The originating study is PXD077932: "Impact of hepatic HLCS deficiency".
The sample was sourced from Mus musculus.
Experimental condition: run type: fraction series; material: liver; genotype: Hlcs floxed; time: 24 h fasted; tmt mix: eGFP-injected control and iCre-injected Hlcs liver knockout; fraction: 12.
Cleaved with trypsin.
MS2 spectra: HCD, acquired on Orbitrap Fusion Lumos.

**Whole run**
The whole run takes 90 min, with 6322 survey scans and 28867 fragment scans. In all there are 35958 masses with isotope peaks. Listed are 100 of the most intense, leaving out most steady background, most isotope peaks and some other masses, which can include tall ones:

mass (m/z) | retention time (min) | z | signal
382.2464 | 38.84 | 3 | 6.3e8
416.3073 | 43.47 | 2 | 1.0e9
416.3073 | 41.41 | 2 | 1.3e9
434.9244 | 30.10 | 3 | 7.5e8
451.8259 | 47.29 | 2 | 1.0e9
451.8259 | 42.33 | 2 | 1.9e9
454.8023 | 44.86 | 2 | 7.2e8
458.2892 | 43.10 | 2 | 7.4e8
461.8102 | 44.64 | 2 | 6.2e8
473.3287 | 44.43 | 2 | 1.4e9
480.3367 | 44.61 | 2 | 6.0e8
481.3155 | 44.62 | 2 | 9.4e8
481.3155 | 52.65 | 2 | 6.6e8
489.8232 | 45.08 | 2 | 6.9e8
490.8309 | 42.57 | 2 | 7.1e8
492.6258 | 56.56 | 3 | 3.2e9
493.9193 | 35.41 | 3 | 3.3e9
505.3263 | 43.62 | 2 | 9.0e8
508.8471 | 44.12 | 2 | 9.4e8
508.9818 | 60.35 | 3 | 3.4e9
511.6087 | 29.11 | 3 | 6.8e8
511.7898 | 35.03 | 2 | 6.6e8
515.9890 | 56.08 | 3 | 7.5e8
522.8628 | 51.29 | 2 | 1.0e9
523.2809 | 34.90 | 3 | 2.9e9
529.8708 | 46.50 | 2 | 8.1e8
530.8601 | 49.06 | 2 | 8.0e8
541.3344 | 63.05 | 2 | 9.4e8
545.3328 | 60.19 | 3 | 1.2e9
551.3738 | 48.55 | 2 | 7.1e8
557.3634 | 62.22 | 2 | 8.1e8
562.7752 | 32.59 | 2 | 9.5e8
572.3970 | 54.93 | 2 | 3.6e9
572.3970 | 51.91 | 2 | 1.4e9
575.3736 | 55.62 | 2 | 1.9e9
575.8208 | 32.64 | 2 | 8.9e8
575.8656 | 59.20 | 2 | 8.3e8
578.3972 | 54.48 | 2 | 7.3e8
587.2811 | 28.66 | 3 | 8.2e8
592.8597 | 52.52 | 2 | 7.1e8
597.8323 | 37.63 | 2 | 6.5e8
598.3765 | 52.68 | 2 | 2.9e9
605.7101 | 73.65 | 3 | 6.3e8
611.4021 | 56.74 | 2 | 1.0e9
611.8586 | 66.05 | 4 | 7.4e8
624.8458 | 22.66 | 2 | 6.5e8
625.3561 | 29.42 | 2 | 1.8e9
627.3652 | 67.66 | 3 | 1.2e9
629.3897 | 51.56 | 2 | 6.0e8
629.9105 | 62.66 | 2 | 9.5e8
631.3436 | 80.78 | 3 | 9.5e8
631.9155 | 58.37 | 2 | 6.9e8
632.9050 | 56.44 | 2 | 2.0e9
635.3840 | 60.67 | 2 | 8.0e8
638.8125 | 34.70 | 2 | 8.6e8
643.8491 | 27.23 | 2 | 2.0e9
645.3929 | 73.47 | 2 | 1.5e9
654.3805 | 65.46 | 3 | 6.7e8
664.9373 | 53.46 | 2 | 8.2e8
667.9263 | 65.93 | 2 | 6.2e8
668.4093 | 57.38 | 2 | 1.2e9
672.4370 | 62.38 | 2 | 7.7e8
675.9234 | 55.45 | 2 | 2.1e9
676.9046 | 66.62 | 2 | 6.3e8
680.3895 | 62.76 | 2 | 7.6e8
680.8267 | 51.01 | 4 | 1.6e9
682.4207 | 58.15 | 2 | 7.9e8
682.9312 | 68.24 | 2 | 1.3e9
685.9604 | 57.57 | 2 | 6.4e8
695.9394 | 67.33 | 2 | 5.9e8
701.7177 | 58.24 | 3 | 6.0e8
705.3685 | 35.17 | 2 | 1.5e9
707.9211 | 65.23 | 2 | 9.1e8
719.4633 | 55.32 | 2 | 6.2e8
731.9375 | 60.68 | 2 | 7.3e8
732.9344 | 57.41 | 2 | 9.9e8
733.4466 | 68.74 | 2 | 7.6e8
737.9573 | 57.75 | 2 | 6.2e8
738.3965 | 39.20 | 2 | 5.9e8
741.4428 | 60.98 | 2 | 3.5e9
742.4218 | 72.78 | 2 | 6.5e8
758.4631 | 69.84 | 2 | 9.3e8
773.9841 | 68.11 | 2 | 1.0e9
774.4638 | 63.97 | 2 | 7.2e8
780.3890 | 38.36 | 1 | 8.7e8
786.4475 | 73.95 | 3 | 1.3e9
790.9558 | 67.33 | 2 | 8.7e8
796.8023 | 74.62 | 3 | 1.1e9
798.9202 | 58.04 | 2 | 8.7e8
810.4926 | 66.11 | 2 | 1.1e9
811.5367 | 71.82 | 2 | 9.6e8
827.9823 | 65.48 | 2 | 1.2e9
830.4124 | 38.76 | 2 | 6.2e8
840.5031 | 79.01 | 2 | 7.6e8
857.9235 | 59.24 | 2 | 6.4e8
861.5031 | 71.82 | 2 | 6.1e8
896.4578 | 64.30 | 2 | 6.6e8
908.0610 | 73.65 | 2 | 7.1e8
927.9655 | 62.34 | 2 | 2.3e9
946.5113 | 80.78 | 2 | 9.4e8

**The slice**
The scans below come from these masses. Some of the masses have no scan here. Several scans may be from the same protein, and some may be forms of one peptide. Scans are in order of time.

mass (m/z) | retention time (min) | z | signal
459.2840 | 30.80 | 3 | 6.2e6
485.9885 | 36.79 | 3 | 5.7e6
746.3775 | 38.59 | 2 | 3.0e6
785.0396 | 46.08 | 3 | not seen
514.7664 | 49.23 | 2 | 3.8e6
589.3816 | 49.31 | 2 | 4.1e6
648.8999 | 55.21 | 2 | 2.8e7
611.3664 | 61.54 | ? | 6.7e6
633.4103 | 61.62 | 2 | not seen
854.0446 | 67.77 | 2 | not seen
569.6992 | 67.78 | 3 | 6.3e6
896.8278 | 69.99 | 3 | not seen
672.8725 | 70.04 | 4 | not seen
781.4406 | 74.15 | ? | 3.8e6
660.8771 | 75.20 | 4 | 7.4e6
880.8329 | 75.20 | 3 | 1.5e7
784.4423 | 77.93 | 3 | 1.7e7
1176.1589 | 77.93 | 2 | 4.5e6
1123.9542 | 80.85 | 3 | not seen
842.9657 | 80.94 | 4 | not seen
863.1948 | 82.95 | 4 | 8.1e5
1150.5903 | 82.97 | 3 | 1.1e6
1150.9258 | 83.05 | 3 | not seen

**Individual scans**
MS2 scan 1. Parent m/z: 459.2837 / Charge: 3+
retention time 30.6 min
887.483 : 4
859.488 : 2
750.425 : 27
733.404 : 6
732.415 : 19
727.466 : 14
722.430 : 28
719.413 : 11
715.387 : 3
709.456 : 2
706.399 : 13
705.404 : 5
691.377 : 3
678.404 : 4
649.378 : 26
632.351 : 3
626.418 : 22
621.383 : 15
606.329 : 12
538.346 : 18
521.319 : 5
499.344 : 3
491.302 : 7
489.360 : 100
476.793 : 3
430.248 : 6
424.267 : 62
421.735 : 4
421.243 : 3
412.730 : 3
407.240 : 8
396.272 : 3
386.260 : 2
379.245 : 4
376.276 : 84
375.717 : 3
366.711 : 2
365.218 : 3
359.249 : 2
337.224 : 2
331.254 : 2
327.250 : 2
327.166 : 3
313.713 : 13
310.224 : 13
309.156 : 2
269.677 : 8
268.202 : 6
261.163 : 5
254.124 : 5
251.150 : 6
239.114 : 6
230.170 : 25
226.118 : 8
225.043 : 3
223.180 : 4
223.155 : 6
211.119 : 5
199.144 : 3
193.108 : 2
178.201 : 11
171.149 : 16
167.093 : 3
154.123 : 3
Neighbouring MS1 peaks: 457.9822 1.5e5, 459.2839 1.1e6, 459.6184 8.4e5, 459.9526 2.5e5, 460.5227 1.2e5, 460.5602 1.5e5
Rank 1: not identified

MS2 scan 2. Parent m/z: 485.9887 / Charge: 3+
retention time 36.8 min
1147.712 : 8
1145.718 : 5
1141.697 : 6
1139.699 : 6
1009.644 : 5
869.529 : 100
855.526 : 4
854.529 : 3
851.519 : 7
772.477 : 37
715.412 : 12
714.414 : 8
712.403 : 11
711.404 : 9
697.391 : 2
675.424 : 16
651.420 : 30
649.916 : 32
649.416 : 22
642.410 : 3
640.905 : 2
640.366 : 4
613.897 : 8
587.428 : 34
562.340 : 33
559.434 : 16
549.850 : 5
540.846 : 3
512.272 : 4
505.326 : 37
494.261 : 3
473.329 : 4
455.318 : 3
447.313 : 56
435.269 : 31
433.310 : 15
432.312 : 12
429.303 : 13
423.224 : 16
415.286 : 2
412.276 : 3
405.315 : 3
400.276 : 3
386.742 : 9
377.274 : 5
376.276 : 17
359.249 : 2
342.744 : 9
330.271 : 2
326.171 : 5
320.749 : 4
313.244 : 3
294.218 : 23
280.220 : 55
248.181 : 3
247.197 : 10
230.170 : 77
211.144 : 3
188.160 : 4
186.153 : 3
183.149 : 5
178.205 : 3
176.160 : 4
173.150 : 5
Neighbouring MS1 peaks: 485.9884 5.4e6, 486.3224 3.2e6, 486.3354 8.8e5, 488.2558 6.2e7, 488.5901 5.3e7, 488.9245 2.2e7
Rank 1: [+229.1629]-K[+229.1629]PPLDAK[+229.1629]
Match confidence: confident, 99%
Not ruled out: -
Peak identities:
y6	869.529
whole tag	230.170
y2	447.313
y5	772.477
b5^2	505.326
b1	587.428
y3	562.340
y6^2	435.269
b1^2	294.218
y1	376.276
y4	675.424
a1	559.434
int. PPLD	423.224
y2-H2O	429.303
y5^2	386.742
b2^2	342.744
y6-H2O	851.519
int. PL-CO	183.149
int. PLD	326.171
b5	1009.644
int. PPLDA	494.261
b6^2	540.846
int. PL	211.144
y1-NH3	359.249

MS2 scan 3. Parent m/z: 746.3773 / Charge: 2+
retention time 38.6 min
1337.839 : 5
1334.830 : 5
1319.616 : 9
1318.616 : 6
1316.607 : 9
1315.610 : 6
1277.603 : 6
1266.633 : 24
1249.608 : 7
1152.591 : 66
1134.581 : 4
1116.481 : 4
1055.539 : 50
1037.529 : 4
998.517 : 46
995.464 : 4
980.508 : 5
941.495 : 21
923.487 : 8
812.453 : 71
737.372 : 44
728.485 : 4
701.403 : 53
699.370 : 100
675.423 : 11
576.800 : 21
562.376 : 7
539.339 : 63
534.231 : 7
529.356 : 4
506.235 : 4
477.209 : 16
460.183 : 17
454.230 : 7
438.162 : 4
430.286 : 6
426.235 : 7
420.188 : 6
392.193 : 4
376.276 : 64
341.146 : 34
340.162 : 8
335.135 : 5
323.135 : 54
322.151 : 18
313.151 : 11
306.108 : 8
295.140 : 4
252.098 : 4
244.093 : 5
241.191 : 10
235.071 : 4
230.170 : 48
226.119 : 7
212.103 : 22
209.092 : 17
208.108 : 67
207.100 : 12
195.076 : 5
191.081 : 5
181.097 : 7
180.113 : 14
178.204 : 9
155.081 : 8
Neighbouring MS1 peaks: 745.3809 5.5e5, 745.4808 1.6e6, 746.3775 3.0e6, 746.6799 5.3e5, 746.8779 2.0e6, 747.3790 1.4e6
Rank 1: QPNPGGELC[+57.0215]YK[+229.1629]
Match confidence: confident, 99%
Not ruled out: -
Peak identities:
y3	699.370
y4	812.453
b2-H2O	208.108
y8	1152.591
y1	376.276
y2	539.339
b3-NH3	323.135
y7	1055.539
whole tag	230.170
y6	998.517
prec-H2O^2	737.372
int. PGGE	341.146
y9	1266.633
int. PN	212.103
y5	941.495
y8^2	576.800
b3-H2O	322.151
int. GELC[+57.0215]	460.183
b2-NH3	209.092
b5-NH3	477.209
b3	340.162
y5-H2O	923.487
int. PG	155.081
int. PGGEL	454.230
b2	226.119
b6-NH3	534.231
y9-NH3	1249.608
b4-NH3	420.188
y6-H2O	980.508
int. GGE	244.093
y8-H2O	1134.581
y7-H2O	1037.529
b10	1116.481

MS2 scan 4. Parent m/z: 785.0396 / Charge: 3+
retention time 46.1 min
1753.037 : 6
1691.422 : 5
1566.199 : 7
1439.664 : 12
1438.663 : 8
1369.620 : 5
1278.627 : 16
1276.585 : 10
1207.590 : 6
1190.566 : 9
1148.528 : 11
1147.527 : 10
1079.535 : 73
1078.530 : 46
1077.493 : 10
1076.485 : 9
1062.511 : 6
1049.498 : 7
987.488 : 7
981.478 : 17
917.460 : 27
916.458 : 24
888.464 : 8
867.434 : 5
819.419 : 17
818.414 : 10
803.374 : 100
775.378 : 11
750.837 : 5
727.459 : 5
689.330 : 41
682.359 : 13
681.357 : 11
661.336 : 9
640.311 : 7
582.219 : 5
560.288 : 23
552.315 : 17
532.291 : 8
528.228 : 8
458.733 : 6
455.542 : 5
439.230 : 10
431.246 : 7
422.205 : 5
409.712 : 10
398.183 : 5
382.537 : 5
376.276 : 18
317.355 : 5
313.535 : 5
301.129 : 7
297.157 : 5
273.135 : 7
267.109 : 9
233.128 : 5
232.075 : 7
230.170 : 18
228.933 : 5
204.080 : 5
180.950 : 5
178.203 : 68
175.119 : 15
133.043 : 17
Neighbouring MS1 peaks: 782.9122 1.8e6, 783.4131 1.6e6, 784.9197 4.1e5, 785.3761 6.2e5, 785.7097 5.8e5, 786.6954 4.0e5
Rank 1: [+229.1629]-GGSEENLC[+57.0215]AQPYHEIYTR
Match confidence: confident, 99%
Not ruled out: -
Peak identities:
b6	803.374
y8	1078.530
b5	689.330
b7 M+1	917.460
b7	916.458
b4	560.288
whole tag	230.170
C(cam) immonium	133.043
y4	552.315
y7	981.478
y1	175.119
b9 M+1	1148.528
y5	681.357
a6	775.378
b9	1147.527
b8 M+1	1077.493
y3	439.230
y6	818.414
y6^2	409.712
a5	661.336
b8	1076.485
a7	888.464
a4	532.291
b3	431.246
int. PYHEI	640.311
y3-NH3	422.205
int. AQP	297.157
int. PYH	398.183

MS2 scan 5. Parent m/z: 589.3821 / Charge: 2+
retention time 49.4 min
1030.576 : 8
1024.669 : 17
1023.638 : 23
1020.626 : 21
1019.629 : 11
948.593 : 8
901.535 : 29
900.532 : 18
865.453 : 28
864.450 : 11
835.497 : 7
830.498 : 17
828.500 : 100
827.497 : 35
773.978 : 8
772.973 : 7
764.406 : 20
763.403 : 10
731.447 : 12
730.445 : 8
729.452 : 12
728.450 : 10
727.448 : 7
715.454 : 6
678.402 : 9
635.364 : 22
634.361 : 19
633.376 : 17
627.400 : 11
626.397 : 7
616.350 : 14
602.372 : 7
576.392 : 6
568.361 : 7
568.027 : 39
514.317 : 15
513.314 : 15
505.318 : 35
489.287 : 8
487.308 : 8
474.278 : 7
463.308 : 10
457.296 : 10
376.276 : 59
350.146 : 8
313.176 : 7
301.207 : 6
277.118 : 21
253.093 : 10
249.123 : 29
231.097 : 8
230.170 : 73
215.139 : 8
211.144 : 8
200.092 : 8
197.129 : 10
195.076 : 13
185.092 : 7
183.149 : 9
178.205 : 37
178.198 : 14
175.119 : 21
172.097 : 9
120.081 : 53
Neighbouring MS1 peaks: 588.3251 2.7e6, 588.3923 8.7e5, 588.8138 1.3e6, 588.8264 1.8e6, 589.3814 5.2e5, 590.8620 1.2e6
Rank 1: [+229.1629]-ASTLLSK[+229.1629]
Match confidence: possible, 60%
Not ruled out: -
Peak identities:
whole tag	230.170
y1	376.276
y2	463.308
b3	489.287
b4	602.372
b5	715.454
b1	301.207
y3	576.392

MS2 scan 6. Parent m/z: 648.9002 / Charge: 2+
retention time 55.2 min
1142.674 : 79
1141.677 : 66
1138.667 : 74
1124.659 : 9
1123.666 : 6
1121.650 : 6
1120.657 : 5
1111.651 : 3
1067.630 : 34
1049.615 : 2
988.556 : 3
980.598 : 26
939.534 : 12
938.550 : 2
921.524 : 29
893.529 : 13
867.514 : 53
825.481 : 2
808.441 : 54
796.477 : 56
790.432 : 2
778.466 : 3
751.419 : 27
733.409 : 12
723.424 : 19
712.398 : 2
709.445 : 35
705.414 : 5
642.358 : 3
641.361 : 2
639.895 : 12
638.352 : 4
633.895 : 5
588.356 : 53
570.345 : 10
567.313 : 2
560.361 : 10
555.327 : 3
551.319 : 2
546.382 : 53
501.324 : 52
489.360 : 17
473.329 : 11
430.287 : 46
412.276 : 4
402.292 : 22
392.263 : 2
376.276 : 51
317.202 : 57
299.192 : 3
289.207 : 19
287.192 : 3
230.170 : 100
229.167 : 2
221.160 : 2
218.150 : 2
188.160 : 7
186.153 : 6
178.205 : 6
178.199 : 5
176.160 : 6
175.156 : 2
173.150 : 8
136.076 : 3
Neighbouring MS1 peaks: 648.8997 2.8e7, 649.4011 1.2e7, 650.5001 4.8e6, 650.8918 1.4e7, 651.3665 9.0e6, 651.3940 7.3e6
Rank 1: [+229.1629]-SLASYGLK[+229.1629]
Match confidence: confident, 99%
Not ruled out: -
Peak identities:
whole tag	230.170
b1	317.202
y5	796.477
b6	808.441
y6	867.514
y3	546.382
b4	588.356
b3	501.324
y1	376.276
b2	430.287
y4	709.445
b7	921.524
b5	751.419
y7	980.598
a2	402.292
a5	723.424
a1	289.207
y2	489.360
a7	893.529
b5-H2O	733.409
prec-H2O^2	639.895
a3	473.329
a4	560.361
b4-H2O	570.345
b2-H2O	412.276
y5-H2O	778.466
Y immonium	136.076
b6-H2O	790.432

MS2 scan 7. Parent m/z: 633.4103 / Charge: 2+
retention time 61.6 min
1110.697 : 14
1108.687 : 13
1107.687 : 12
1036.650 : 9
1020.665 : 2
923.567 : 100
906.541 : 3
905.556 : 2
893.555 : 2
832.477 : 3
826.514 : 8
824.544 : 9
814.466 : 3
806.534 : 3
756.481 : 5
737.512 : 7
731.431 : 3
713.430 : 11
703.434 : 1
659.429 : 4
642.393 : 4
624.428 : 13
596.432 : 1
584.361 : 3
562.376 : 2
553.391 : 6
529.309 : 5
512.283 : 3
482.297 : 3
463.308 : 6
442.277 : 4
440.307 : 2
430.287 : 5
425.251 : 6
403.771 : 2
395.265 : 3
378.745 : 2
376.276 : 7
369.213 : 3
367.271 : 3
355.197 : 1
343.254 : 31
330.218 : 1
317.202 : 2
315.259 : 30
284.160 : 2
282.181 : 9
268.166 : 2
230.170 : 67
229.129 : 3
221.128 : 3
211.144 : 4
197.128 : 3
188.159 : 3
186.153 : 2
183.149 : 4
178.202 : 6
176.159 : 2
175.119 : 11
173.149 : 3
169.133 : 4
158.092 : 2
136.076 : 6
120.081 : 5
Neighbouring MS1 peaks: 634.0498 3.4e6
Rank 1: [+229.1629]-LPLAISPVAR
Match confidence: confident, 99%
Not ruled out: -
Peak identities:
y9	923.567
whole tag	230.170
b1	343.254
a1	315.259
b4	624.428
y7	713.430
y1	175.119
int. PLA	282.181
b6	824.544
y8	826.514
b5	737.512
y4-NH3	425.251
b3	553.391
y5	529.309
int. PL	211.144
y4	442.277
int. PL-CO	183.149
y6	642.393
int. PV-CO	169.133
b6-H2O	806.534
int. PLAIS	482.297
y9-NH3	906.541
int. PLAI	395.265
y2-NH3	229.129
y5-NH3	512.283
int. AISP	369.213
int. PV	197.128
y1-NH3	158.092
y9-H2O	905.556
b2	440.307
int. PVA	268.166
b8	1020.665
int. SPV	284.160
a4	596.432
int. SPVA	355.197

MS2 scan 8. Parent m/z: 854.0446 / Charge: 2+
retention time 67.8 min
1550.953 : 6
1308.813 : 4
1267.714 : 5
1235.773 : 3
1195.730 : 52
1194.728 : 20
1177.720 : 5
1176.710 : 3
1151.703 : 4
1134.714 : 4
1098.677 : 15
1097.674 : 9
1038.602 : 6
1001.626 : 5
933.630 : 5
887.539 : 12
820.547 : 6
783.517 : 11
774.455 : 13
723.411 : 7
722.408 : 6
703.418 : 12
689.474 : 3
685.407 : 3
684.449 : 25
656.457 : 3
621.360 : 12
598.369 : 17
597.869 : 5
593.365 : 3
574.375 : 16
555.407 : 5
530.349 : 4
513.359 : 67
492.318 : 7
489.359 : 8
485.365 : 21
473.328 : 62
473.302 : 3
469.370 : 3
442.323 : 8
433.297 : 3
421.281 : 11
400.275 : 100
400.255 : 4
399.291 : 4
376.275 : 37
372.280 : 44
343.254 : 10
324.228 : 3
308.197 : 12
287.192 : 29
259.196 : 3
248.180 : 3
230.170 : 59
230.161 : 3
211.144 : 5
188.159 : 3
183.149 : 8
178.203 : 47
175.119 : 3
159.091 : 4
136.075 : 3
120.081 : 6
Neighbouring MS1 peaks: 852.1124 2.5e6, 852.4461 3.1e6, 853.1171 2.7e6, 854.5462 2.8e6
Rank 1: [+229.1629]-GIIPPILAETPK[+229.1629]
Match confidence: confident, 99%
Not ruled out: -
Peak identities:
b2	400.275
b3	513.359
y2	473.328
whole tag	230.170
a2	372.280
y1	376.275
b1	287.192
a3	485.365
y9	1194.728
y3	574.375
y5	774.455
int. IPP	308.197
int. PPILAE	621.360
y4	703.418
y6	887.539
int. IIPP	421.281
y8	1097.674
int. IP-CO	183.149
int. PPILA	492.318
b6	820.547
int. IP	211.144
b7	933.630
y9^2	597.869
y4-H2O	685.407
y9-H2O	1176.710
int. IIP	324.228
a1	259.196

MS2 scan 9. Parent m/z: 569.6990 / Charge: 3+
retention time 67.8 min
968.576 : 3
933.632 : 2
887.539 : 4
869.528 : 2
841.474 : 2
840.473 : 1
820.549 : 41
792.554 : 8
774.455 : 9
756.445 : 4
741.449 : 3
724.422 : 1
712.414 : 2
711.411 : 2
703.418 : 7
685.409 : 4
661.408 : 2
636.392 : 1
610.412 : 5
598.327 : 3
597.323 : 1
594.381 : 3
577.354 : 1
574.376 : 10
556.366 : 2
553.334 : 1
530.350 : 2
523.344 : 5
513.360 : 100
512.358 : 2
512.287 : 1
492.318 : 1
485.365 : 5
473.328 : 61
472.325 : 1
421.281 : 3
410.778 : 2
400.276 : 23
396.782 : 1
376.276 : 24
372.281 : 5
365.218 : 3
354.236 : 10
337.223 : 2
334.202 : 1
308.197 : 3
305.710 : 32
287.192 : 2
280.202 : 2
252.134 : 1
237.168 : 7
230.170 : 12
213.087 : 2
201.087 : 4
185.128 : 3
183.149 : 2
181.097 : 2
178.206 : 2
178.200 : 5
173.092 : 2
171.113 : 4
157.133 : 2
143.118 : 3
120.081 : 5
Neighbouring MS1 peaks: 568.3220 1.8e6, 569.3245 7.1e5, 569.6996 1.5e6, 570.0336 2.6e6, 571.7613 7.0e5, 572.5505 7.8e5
The same neutral mass as scan 8, in a different charge state and at about the same time. The peaks in common include that scan's b6, b7, y1, y2, y3, y4, y5 and y6.
Rank 1: [+229.1629]-GIIPPILAETPK[+229.1629]
Match confidence: confident, 99%
Not ruled out: -
Peak identities:
b3	513.360
y2	473.328
b6	820.549
y1	376.276
b2	400.276
whole tag	230.170
y3	574.376
y5	774.455
a6	792.554
y4	703.418
y2^2	237.168
a2	372.281
a3	485.365
b4	610.412
y6	887.539
y4-H2O	685.409
int. AE	201.087
y5-H2O	756.445
int. IPP	308.197
int. IIPP	421.281
int. LA	185.128
b1	287.192
int. LA-CO	157.133
y6-H2O	869.528
b7	933.632
y3-H2O	556.366
int. AE-CO	173.092
int. PPILA	492.318

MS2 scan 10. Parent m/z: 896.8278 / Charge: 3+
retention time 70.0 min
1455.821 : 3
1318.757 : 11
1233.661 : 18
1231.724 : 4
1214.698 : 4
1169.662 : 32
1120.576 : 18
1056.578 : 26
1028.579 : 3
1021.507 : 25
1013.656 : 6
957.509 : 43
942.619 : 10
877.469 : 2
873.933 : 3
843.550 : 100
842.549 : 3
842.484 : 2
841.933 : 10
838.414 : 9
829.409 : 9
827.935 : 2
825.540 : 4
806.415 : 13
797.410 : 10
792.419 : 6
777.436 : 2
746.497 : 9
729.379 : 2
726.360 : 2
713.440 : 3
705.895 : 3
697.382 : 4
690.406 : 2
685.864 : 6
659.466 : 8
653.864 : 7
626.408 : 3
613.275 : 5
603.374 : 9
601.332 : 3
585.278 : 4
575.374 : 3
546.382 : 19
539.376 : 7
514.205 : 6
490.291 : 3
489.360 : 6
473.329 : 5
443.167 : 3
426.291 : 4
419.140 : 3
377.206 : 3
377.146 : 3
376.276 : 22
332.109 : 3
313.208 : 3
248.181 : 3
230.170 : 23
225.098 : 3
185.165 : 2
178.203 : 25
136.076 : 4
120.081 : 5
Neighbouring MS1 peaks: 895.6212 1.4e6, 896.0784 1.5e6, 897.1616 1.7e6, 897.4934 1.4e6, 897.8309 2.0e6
Rank 1: [+229.1629]-M[+15.9949]LISSEDVLHSW[+31.9898]AVPSLGLK[+229.1629]
Match confidence: probable, 90%
Not ruled out: -
Peak identities:
y6	843.550
b7-CH4SO	957.509
b9-CH4SO	1169.662
b8-CH4SO	1056.578
b7	1021.507
whole tag	230.170
y1	376.276
y3	546.382
b9	1233.661
b8	1120.576
y10	1318.757
y7	942.619
b12-H2O^2	829.409
b3	603.374
b12^2	838.414
y5	746.497
y4	659.466
b3-CH4SO	539.376
y8	1013.656
y2	489.360
int. HSW[+31.9898]A	514.205
b10^2	685.864
y6-H2O	825.540
b2-CH4SO	426.291
y9	1231.724
y9-NH3	1214.698
b1	377.206
b2	490.291
b4-CH4SO	626.408
int. HS	225.098
int. SW[+31.9898]A	377.146
b5-CH4SO	713.440
b13^2	873.933
a3	575.374
int. SSED	419.140
int. HSW[+31.9898]	443.167
int. SED	332.109
y11	1455.821
b6-CH4SO	842.484
b4	690.406
b11^2	729.379
b5	777.436

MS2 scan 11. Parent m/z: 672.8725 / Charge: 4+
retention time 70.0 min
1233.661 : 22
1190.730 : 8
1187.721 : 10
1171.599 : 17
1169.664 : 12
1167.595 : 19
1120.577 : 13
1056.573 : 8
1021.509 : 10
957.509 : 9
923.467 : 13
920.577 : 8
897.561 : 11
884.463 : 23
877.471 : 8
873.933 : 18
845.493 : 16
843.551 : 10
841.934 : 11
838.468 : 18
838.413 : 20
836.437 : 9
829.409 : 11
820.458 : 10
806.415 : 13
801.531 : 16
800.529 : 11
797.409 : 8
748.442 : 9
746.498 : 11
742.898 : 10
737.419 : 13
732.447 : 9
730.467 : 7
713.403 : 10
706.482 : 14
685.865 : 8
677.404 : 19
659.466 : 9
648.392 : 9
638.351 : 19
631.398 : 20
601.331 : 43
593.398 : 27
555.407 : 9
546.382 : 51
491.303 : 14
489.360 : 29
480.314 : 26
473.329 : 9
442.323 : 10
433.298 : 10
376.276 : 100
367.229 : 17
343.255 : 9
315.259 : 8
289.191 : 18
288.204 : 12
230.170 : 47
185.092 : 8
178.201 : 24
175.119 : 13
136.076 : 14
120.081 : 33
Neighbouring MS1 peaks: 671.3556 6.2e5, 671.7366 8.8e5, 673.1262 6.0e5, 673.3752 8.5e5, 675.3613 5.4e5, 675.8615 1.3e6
Same neutral mass as scan 10, in a different charge state and at about the same time. Recurring here: scan 10's b12^2, b13^2, y1, y2, y3, y4, y5 and y6.
Rank 1: [+229.1629]-M[+15.9949]LISSEDVLHSW[+31.9898]AVPSLGLK[+229.1629]
Match confidence: probable, 85%
Not ruled out: -
Peak identities:
y1	376.276
y3	546.382
whole tag	230.170
y2	489.360
b9	1233.661
b12^2	838.413
b13^2	873.933
b14^2	923.467
b8	1120.577
b9-CH4SO	1169.664
b12-H2O^2	829.409
y5	746.498
y6	843.551
b7	1021.509
b7-CH4SO	957.509
y4	659.466
b10^2	685.865
b8-CH4SO	1056.573

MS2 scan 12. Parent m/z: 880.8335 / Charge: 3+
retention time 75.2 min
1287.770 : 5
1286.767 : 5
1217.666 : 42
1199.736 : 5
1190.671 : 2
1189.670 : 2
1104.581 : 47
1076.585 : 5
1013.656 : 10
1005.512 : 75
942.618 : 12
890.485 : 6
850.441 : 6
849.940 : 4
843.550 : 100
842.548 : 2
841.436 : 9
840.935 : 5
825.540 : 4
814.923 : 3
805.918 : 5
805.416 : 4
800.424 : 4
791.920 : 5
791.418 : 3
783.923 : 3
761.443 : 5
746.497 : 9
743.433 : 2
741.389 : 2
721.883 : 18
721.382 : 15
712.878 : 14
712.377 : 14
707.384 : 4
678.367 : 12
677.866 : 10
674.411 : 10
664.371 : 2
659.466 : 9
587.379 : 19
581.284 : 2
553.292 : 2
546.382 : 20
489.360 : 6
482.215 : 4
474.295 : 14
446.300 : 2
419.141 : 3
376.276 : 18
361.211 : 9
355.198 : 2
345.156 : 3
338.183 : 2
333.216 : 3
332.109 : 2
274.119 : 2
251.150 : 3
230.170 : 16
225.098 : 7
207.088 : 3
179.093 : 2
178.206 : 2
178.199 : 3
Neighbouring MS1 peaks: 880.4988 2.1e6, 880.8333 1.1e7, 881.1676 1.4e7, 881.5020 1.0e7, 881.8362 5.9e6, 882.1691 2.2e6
Relative to scan 11, the neutral mass is about 47.98 Da lighter. Recurring here: scan 11's y1, y2, y3, y4, y5 and y6. Shifted by that mass, divided by the ion's charge: scan 11's b13^2 to 849.940.
Rank 1: [+229.1629]-MLISSEDVLHSWAVPSLGLK[+229.1629]
Match confidence: confident, 99%
Not ruled out: -
Peak identities:
y6	843.550
b7	1005.512
b8	1104.581
b9	1217.666
y3	546.382
b3	587.379
y1	376.276
b11^2 M+1	721.883
whole tag	230.170
b11^2	721.382
b11-H2O^2 M+1	712.878
b2	474.295
b11-H2O^2	712.377
y7	942.618
b10^2 M+1	678.367
b4	674.411
b10^2	677.866
y8	1013.656
y4	659.466
y5	746.497
b1	361.211
b13-H2O^2 M+1	841.436
int. HS	225.098
b6	890.485
y2	489.360
b13^2 M+1	850.441
b12-H2O^2 M+1	805.918
y10 M+1	1287.770
b13-H2O^2	840.935
b5	761.443
a8	1076.585
y10	1286.767
y9	1199.736
y6-H2O	825.540
b13^2	849.940
int. HSWA	482.215
b12-H2O^2	805.416
int. SSED	419.141
int. SWA	345.156
a1	333.216
int. LH	251.150
int. HS-H2O	207.088
int. SED	332.109
b5-H2O	743.433
int. SW	274.119
a9 M+1	1190.671
a9	1189.670
int. LHS	338.183
int. AVPS	355.198
a2	446.300

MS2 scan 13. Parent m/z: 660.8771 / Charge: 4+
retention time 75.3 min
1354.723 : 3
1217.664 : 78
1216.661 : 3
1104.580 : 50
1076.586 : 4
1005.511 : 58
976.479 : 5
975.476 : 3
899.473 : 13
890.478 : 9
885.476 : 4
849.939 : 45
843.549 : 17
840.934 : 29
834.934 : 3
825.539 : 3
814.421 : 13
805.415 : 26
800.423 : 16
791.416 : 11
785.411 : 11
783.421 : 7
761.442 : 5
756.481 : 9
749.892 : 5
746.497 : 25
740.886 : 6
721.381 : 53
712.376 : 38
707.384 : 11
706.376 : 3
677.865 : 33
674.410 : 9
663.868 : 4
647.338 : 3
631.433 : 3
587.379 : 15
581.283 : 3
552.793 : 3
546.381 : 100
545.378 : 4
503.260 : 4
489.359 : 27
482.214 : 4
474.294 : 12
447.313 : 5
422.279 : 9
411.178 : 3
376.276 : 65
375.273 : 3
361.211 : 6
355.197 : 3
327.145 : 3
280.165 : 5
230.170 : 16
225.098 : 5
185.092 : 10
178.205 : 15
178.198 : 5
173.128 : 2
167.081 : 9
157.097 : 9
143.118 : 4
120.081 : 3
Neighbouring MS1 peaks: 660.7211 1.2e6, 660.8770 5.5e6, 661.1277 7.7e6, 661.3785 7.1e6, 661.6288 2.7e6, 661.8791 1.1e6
The same neutral mass as scan 12, in a different charge state and at about the same time. The peaks in common include that scan's b10^2, b11^2, b13^2, y1, y2, y3, y5 and y6.
Rank 1: [+229.1629]-MLISSEDVLHSWAVPSLGLK[+229.1629]
Match confidence: confident, 99%
Not ruled out: -
Peak identities:
y3	546.381
b9	1217.664
y1	376.276
b7	1005.511
b11^2	721.381
b8	1104.580
b13^2	849.939
b11-H2O^2	712.376
b10^2	677.865
b13-H2O^2	840.934
y2	489.359
b12-H2O^2	805.415
y5	746.497
y6	843.549
whole tag	230.170
b3	587.379
b14^2	899.473
b12^2	814.421
b2	474.294
int. PS	185.092
int. PS-CO	157.097
y6^2	422.279
b4	674.410
b6	890.478
int. PS-H2O	167.081
b1	361.211
b5	761.442
int. HS	225.098
a8	1076.586
int. HSWA	482.214
y6-H2O	825.539
b10	1354.723
int. AVPS	355.197
int. HSW	411.178

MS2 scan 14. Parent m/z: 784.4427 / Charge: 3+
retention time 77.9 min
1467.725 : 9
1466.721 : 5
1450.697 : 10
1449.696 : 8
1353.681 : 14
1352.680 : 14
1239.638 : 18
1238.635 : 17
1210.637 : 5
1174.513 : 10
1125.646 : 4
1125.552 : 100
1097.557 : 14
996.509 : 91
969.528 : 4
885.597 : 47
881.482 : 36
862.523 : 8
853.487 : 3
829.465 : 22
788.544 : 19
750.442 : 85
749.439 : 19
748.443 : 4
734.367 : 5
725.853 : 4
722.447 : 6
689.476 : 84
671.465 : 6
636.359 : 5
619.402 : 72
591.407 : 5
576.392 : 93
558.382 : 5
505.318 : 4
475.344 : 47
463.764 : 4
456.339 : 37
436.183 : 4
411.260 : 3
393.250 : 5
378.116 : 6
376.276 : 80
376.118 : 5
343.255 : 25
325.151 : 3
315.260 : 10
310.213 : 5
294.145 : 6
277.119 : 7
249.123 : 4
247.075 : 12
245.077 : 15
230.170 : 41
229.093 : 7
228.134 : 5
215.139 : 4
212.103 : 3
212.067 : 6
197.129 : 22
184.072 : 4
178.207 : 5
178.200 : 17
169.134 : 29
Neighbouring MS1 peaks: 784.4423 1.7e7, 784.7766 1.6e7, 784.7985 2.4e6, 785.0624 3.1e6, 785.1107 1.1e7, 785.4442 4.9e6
Rank 1: [+229.1629]-ILYMMDEINNPVLTVK[+229.1629]
Match confidence: confident, 99%
Not ruled out: -
Peak identities:
b7	1125.552
y3	576.392
b6	996.509
b4	750.442
y4	689.476
y1	376.276
b3	619.402
y6	885.597
y2	475.344
whole tag	230.170
b2	456.339
b5	881.482
int. PV-CO	169.134
b1	343.255
int. PV	197.129
y5	788.544
b8 M+1	1239.638
b8	1238.635
int. DE	245.077
b9 M+1	1353.681
a7	1097.557
b9	1352.680
int. MD	247.075
b10-NH3 M+1	1450.697
a1	315.260
b10 M+1	1467.725
b10-NH3	1449.696
int. NN	229.093
int. MMD	378.116
a4	722.447
y4-H2O	671.465
a3	591.407
b10	1466.721
a8	1210.637
int. PVL	310.213
y3-H2O	558.382
int. MDE	376.118
int. IN	228.134
int. LT	215.139
int. NP	212.103
int. PVLT	411.260
a5	853.487

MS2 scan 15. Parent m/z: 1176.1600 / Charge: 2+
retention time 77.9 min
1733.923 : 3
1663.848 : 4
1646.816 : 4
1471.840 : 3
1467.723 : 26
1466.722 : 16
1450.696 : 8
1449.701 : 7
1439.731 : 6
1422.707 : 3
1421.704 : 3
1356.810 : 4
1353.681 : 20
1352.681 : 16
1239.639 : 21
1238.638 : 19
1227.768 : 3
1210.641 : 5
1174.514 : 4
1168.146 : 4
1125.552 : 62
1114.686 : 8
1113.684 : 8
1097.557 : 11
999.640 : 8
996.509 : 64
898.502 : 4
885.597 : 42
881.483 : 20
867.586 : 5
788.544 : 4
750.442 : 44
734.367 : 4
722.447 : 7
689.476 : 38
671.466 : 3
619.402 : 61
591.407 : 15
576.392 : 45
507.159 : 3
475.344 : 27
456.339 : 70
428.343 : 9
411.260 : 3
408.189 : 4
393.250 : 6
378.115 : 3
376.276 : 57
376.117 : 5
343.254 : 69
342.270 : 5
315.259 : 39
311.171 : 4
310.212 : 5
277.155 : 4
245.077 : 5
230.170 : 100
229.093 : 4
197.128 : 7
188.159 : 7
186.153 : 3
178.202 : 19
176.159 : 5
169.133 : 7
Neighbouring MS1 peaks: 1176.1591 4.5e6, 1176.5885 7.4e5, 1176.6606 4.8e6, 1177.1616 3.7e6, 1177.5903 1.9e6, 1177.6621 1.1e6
The same neutral mass as scan 14, at another charge and at about the same time. The peaks in common include scan 14's b9, b10, y1, y2, y3, y4, y5 and y6.
Rank 1: [+229.1629]-ILYMMDEINNPVLTVK[+229.1629]
Match confidence: confident, 99%
Not ruled out: -
Peak identities:
whole tag	230.170
b2	456.339
b1	343.254
b6	996.509
b7	1125.552
b3	619.402
y1	376.276
y3	576.392
b4	750.442
y6	885.597
a1	315.259
y4	689.476
y2	475.344
b10 M+1	1467.723
b8 M+1	1239.639
b9 M+1	1353.681
b5	881.483
b8	1238.638
b9	1352.681
b10	1466.722
a3	591.407
a7	1097.557
a2	428.343
y8 M+1	1114.686
y7	999.640
b10-NH3 M+1	1450.696
y8	1113.684
int. PV-CO	169.133
a4	722.447
int. PV	197.128
b10-NH3	1449.701
a8	1210.641
int. MDE	376.117
int. DE	245.077
int. PVL	310.212
y6-H2O	867.586
int. NN	229.093
y5	788.544
int. LY	277.155
int. NPV	311.171
y4-H2O	671.466
int. MMDE	507.159
int. MMD	378.115
int. PVLT	411.260

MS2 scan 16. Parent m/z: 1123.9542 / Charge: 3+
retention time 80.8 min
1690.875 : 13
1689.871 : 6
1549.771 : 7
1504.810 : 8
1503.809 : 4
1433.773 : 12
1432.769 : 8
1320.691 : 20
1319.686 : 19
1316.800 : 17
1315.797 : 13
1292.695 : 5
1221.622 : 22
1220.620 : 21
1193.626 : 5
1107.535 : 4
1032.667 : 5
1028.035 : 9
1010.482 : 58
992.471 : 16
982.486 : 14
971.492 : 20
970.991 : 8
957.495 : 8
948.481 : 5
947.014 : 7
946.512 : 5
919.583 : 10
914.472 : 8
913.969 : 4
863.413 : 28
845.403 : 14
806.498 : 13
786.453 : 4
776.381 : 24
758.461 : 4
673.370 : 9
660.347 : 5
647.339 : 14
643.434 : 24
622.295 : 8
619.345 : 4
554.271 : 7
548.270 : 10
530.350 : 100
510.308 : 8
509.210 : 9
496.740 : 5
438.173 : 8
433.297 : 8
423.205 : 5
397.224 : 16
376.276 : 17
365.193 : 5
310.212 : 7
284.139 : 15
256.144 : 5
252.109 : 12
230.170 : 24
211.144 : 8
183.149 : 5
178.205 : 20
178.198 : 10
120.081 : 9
Rank 1: [+229.1629]-GC[+57.0215]TVESFPLVIAGEHNIPWLLYLPGK[+229.1629] picked at isotope +1
Match confidence: probable, 95%
Not ruled out: -
Peak identities:
y3	530.350
b7	1010.482
b6	863.413
b5	776.381
whole tag	230.170
y4	643.434
b9 M+1	1221.622
b9	1220.620
b16^2 M+1	971.492
b10 M+1	1320.691
b10	1319.686
y9 M+1	1316.800
y1	376.276
b7-H2O	992.471
int. IPW	397.224
int. PW	284.139
b6-H2O	845.403
b4	647.339
a7	982.486
b14 M+1	1690.875
y9	1315.797
y5	806.498
int. HN	252.109
b11 M+1	1433.773
y6	919.583
b3	548.270
F immonium	120.081
int. PWLLY	673.370
b15^2 M+1	914.472
int. IPWL	510.308
int. PL	211.144
y2	433.297
b12 M+1	1504.810
int. GEHN	438.173
b16^2	970.991
b11	1432.769
int. PLV	310.212
b14	1689.871
int. PW-CO	256.144
y7	1032.667
int. PL-CO	183.149
int. HNI	365.193
b15^2	913.969
a4	619.345
b12	1503.809
b8	1107.535
int. PWLLYL	786.453

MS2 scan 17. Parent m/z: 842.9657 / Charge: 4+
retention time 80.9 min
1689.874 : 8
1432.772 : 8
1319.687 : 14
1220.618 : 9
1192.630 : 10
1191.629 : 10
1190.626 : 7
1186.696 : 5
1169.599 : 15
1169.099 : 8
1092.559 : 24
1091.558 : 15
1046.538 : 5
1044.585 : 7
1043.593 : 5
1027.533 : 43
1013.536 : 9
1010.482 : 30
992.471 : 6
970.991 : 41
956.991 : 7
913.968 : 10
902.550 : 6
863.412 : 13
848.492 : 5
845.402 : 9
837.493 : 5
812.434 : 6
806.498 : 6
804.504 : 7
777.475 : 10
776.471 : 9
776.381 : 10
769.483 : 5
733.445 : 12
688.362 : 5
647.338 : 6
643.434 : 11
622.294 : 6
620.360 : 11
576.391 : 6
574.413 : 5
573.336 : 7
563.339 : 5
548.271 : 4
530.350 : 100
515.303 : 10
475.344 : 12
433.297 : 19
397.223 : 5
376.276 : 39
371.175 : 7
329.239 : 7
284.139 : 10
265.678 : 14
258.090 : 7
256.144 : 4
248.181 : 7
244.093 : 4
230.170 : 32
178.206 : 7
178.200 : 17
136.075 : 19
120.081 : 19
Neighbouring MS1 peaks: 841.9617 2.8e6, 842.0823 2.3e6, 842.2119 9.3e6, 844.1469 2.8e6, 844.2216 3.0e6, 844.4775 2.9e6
Rank 1: [+229.1629]-GC[+57.0215]TVESFPLVIAGEHNIPWLLYLPGK[+229.1629]
Match confidence: confident, 99%
Not ruled out: -
Peak identities:
y3	530.350
b17^2	1027.533
b16^2	970.991
y1	376.276
whole tag	230.170
b7	1010.482
y2	433.297
Y immonium	136.075
F immonium	120.081
b19^2 M+1	1169.599
b10	1319.687
y3^2	265.678
b6	863.412
y4	643.434
int. PW	284.139
a9	1192.630
b5	776.381
b15^2	913.968
b6-H2O	845.402
b9	1220.618
b14	1689.874
b11	1432.772
b19^2	1169.099
b7-H2O	992.471
y6-NH3	902.550
b4	647.338
y5	806.498
int. IPW	397.223
int. PW-CO	256.144
b3	548.271

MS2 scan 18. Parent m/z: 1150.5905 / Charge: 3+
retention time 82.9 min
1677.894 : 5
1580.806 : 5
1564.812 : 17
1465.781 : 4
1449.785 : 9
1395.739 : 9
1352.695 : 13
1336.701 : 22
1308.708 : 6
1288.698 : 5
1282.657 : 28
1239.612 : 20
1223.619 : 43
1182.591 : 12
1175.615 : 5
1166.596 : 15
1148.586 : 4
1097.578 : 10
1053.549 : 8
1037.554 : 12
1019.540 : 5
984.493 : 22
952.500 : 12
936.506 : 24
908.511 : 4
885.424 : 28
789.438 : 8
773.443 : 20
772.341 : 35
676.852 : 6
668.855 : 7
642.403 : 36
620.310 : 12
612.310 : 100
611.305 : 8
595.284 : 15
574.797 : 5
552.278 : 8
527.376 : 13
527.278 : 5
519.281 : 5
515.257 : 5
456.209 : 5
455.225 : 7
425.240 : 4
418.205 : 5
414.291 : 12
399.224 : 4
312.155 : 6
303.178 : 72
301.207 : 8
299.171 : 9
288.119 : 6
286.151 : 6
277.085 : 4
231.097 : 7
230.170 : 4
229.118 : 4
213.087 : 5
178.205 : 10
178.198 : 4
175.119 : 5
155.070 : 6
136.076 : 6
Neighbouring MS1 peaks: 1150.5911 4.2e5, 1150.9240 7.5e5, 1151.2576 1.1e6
Rank 1: [+229.1629]-ALIDMYTEGILDLTEM[+15.9949]IGQLVLC[+57.0215]PPDQR
Match confidence: confident, 99%
Not ruled out: -
Peak identities:
y5	612.310
y2	303.178
b9	1223.619
b4	642.403
y6	772.341
y11	1282.657
y7	885.424
b6	936.506
y8	984.493
b10	1336.701
b5	773.443
b12	1564.812
y5-NH3	595.284
b8	1166.596
b3	527.376
b2	414.291
b7	1037.554
y9	1097.578
b11	1449.785
y12	1395.739
int. IGQ	299.171
b1	301.207
int. TE	231.097
a10	1308.708
y2-NH3	286.151
int. TEG	288.119
Y immonium	136.076
y1	175.119
int. PD	213.087
y3	418.205
b7-H2O	1019.540
y4	515.257
b13	1677.894
whole tag	230.170
int. GILD	399.224
int. EM[+15.9949]	277.085
b8-H2O	1148.586
a6	908.511
int. ID	229.118

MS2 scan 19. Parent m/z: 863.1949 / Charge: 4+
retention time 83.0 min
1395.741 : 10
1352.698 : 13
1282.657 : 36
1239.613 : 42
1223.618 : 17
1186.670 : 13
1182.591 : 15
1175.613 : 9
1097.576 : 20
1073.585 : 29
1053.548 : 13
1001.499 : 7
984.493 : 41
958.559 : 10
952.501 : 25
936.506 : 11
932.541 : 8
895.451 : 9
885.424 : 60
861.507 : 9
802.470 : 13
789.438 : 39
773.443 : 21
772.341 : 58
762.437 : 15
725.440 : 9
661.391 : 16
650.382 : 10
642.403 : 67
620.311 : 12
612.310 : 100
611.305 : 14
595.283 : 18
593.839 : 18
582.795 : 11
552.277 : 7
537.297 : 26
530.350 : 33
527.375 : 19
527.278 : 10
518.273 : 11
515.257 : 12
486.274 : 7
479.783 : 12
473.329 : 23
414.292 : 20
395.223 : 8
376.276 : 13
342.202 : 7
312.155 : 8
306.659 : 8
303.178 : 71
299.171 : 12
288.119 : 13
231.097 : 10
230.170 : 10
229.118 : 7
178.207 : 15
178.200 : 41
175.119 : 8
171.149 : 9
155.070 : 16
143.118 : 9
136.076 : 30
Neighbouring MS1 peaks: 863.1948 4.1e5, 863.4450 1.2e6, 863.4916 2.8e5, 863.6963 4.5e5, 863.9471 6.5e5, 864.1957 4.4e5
Same neutral mass as scan 18, in a different charge state and at about the same time. A modification may sit on another residue here, which would move the fragments between the two sites. Recurring here: that scan's y4, y5, y6, y7, y8, y9, y11 and y12.
Rank 1: [+229.1629]-ALIDM[+15.9949]YTEGILDLTEMIGQLVLC[+57.0215]PPDQR
Match confidence: confident, 99%
Not ruled out: -
Peak identities:
y5	612.310
y2	303.178
b4	642.403
y7	885.424
y6	772.341
b9	1239.613
y8	984.493
b5	789.438
y11	1282.657
Y immonium	136.076
b6	952.501
y9	1097.576
b2	414.292
b3	527.375
y5-NH3	595.283
b8	1182.591
b7	1053.548
b10	1352.698
int. TEG	288.119
y4	515.257
int. IGQ	299.171
whole tag	230.170
int. TE	231.097
y12	1395.741
b5-CH4SO	725.440
b9-CH4SO	1175.613
y5^2	306.659
y1	175.119
int. LVLC[+57.0215]	486.274
int. ID	229.118
int. LID	342.202

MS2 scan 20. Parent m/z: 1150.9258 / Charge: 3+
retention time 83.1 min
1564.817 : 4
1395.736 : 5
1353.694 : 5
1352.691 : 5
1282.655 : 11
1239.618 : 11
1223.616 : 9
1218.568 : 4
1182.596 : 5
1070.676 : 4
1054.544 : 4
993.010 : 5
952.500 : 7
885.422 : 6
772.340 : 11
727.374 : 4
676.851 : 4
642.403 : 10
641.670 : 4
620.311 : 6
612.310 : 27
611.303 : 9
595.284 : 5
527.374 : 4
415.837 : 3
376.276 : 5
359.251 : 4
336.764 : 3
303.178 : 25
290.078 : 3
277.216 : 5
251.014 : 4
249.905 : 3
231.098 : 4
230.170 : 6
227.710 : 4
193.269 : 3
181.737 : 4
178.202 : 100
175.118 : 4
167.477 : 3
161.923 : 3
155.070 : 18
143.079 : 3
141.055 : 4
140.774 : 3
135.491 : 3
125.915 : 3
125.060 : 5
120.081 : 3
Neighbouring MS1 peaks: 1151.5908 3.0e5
Rank 1: [+229.1629]-ALIDM[+15.9949]YTEGILDLTEMIGQLVLC[+57.0215]PPDQR picked at isotope +1
Match confidence: confident, 99%
Not ruled out: -
Peak identities:
y5	612.310
y2	303.178
y11	1282.655
b9	1239.618
y6	772.340
b4	642.403
b6	952.500
y7	885.422
whole tag	230.170
b10 M+1	1353.694
b10	1352.691
y5-NH3	595.284
y12	1395.736
b8	1182.596
y1	175.118
b3	527.374

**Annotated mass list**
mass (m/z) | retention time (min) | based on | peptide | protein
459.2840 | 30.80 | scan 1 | unknown | -
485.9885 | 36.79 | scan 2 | [+229.1629]-K[+229.1629]PPLDAK[+229.1629] | Gsta2
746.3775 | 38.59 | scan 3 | QPNPGGELC[+57.0215]YK[+229.1629] | Ttll12
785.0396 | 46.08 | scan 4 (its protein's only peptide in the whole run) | [+229.1629]-GGSEENLC[+57.0215]AQPYHEIYTR | Ly75 (rests on one peptide)
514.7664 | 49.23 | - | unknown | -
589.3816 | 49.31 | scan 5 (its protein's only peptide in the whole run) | [+229.1629]-ASTLLSK[+229.1629] (uncertain) | Gbf1, if the peptide is right (rests on one peptide)
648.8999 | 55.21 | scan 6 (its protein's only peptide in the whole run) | [+229.1629]-SLASYGLK[+229.1629] | Ddi2 (rests on one peptide)
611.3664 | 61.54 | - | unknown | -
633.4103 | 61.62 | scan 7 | [+229.1629]-LPLAISPVAR | Ttll12
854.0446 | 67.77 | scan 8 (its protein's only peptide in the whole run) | [+229.1629]-GIIPPILAETPK[+229.1629] | Slc25a21 (rests on one peptide)
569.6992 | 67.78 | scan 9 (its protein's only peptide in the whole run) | [+229.1629]-GIIPPILAETPK[+229.1629] | Slc25a21 (rests on one peptide)
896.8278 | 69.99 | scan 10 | [+229.1629]-M[+15.9949]LISSEDVLHSW[+31.9898]AVPSLGLK[+229.1629] | Mtco2
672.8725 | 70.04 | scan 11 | [+229.1629]-M[+15.9949]LISSEDVLHSW[+31.9898]AVPSLGLK[+229.1629] | Mtco2
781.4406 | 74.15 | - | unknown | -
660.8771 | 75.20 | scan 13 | [+229.1629]-MLISSEDVLHSWAVPSLGLK[+229.1629] | Mtco2
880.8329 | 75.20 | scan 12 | [+229.1629]-MLISSEDVLHSWAVPSLGLK[+229.1629] | Mtco2
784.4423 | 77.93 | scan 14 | [+229.1629]-ILYMMDEINNPVLTVK[+229.1629] | Mtco2
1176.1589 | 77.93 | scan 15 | [+229.1629]-ILYMMDEINNPVLTVK[+229.1629] | Mtco2
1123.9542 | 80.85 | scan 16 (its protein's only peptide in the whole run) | [+229.1629]-GC[+57.0215]TVESFPLVIAGEHNIPWLLYLPGK[+229.1629] picked at isotope +1 | Ggact (rests on one peptide)
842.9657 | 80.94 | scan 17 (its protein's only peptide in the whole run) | [+229.1629]-GC[+57.0215]TVESFPLVIAGEHNIPWLLYLPGK[+229.1629] | Ggact (rests on one peptide)
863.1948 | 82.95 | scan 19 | [+229.1629]-ALIDM[+15.9949]YTEGILDLTEMIGQLVLC[+57.0215]PPDQR | Gsta2
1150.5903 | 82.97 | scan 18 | [+229.1629]-ALIDMYTEGILDLTEM[+15.9949]IGQLVLC[+57.0215]PPDQR | Gsta2
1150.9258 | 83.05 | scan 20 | [+229.1629]-ALIDM[+15.9949]YTEGILDLTEMIGQLVLC[+57.0215]PPDQR picked at isotope +1 | Gsta2

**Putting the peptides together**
- Scans 2, 18, 19 and 20: 2 peptides of Glutathione S-transferase A2 (Gsta2, P10648). These scans cover residues 90-117 and 205-211 of its 222 residues.
- Scans 3 and 7: 2 peptides of Tubulin--tyrosine ligase-like protein 12 (Ttll12, Q3UDE2). These scans cover residues 85-95 and 285-294 of its 639 residues.
- Scans 10, 11, 12, 13, 14 and 15: 2 peptides of Cytochrome c oxidase subunit 2 (Mtco2, P00405). These scans cover residues 83-98 and 152-171 of its 227 residues.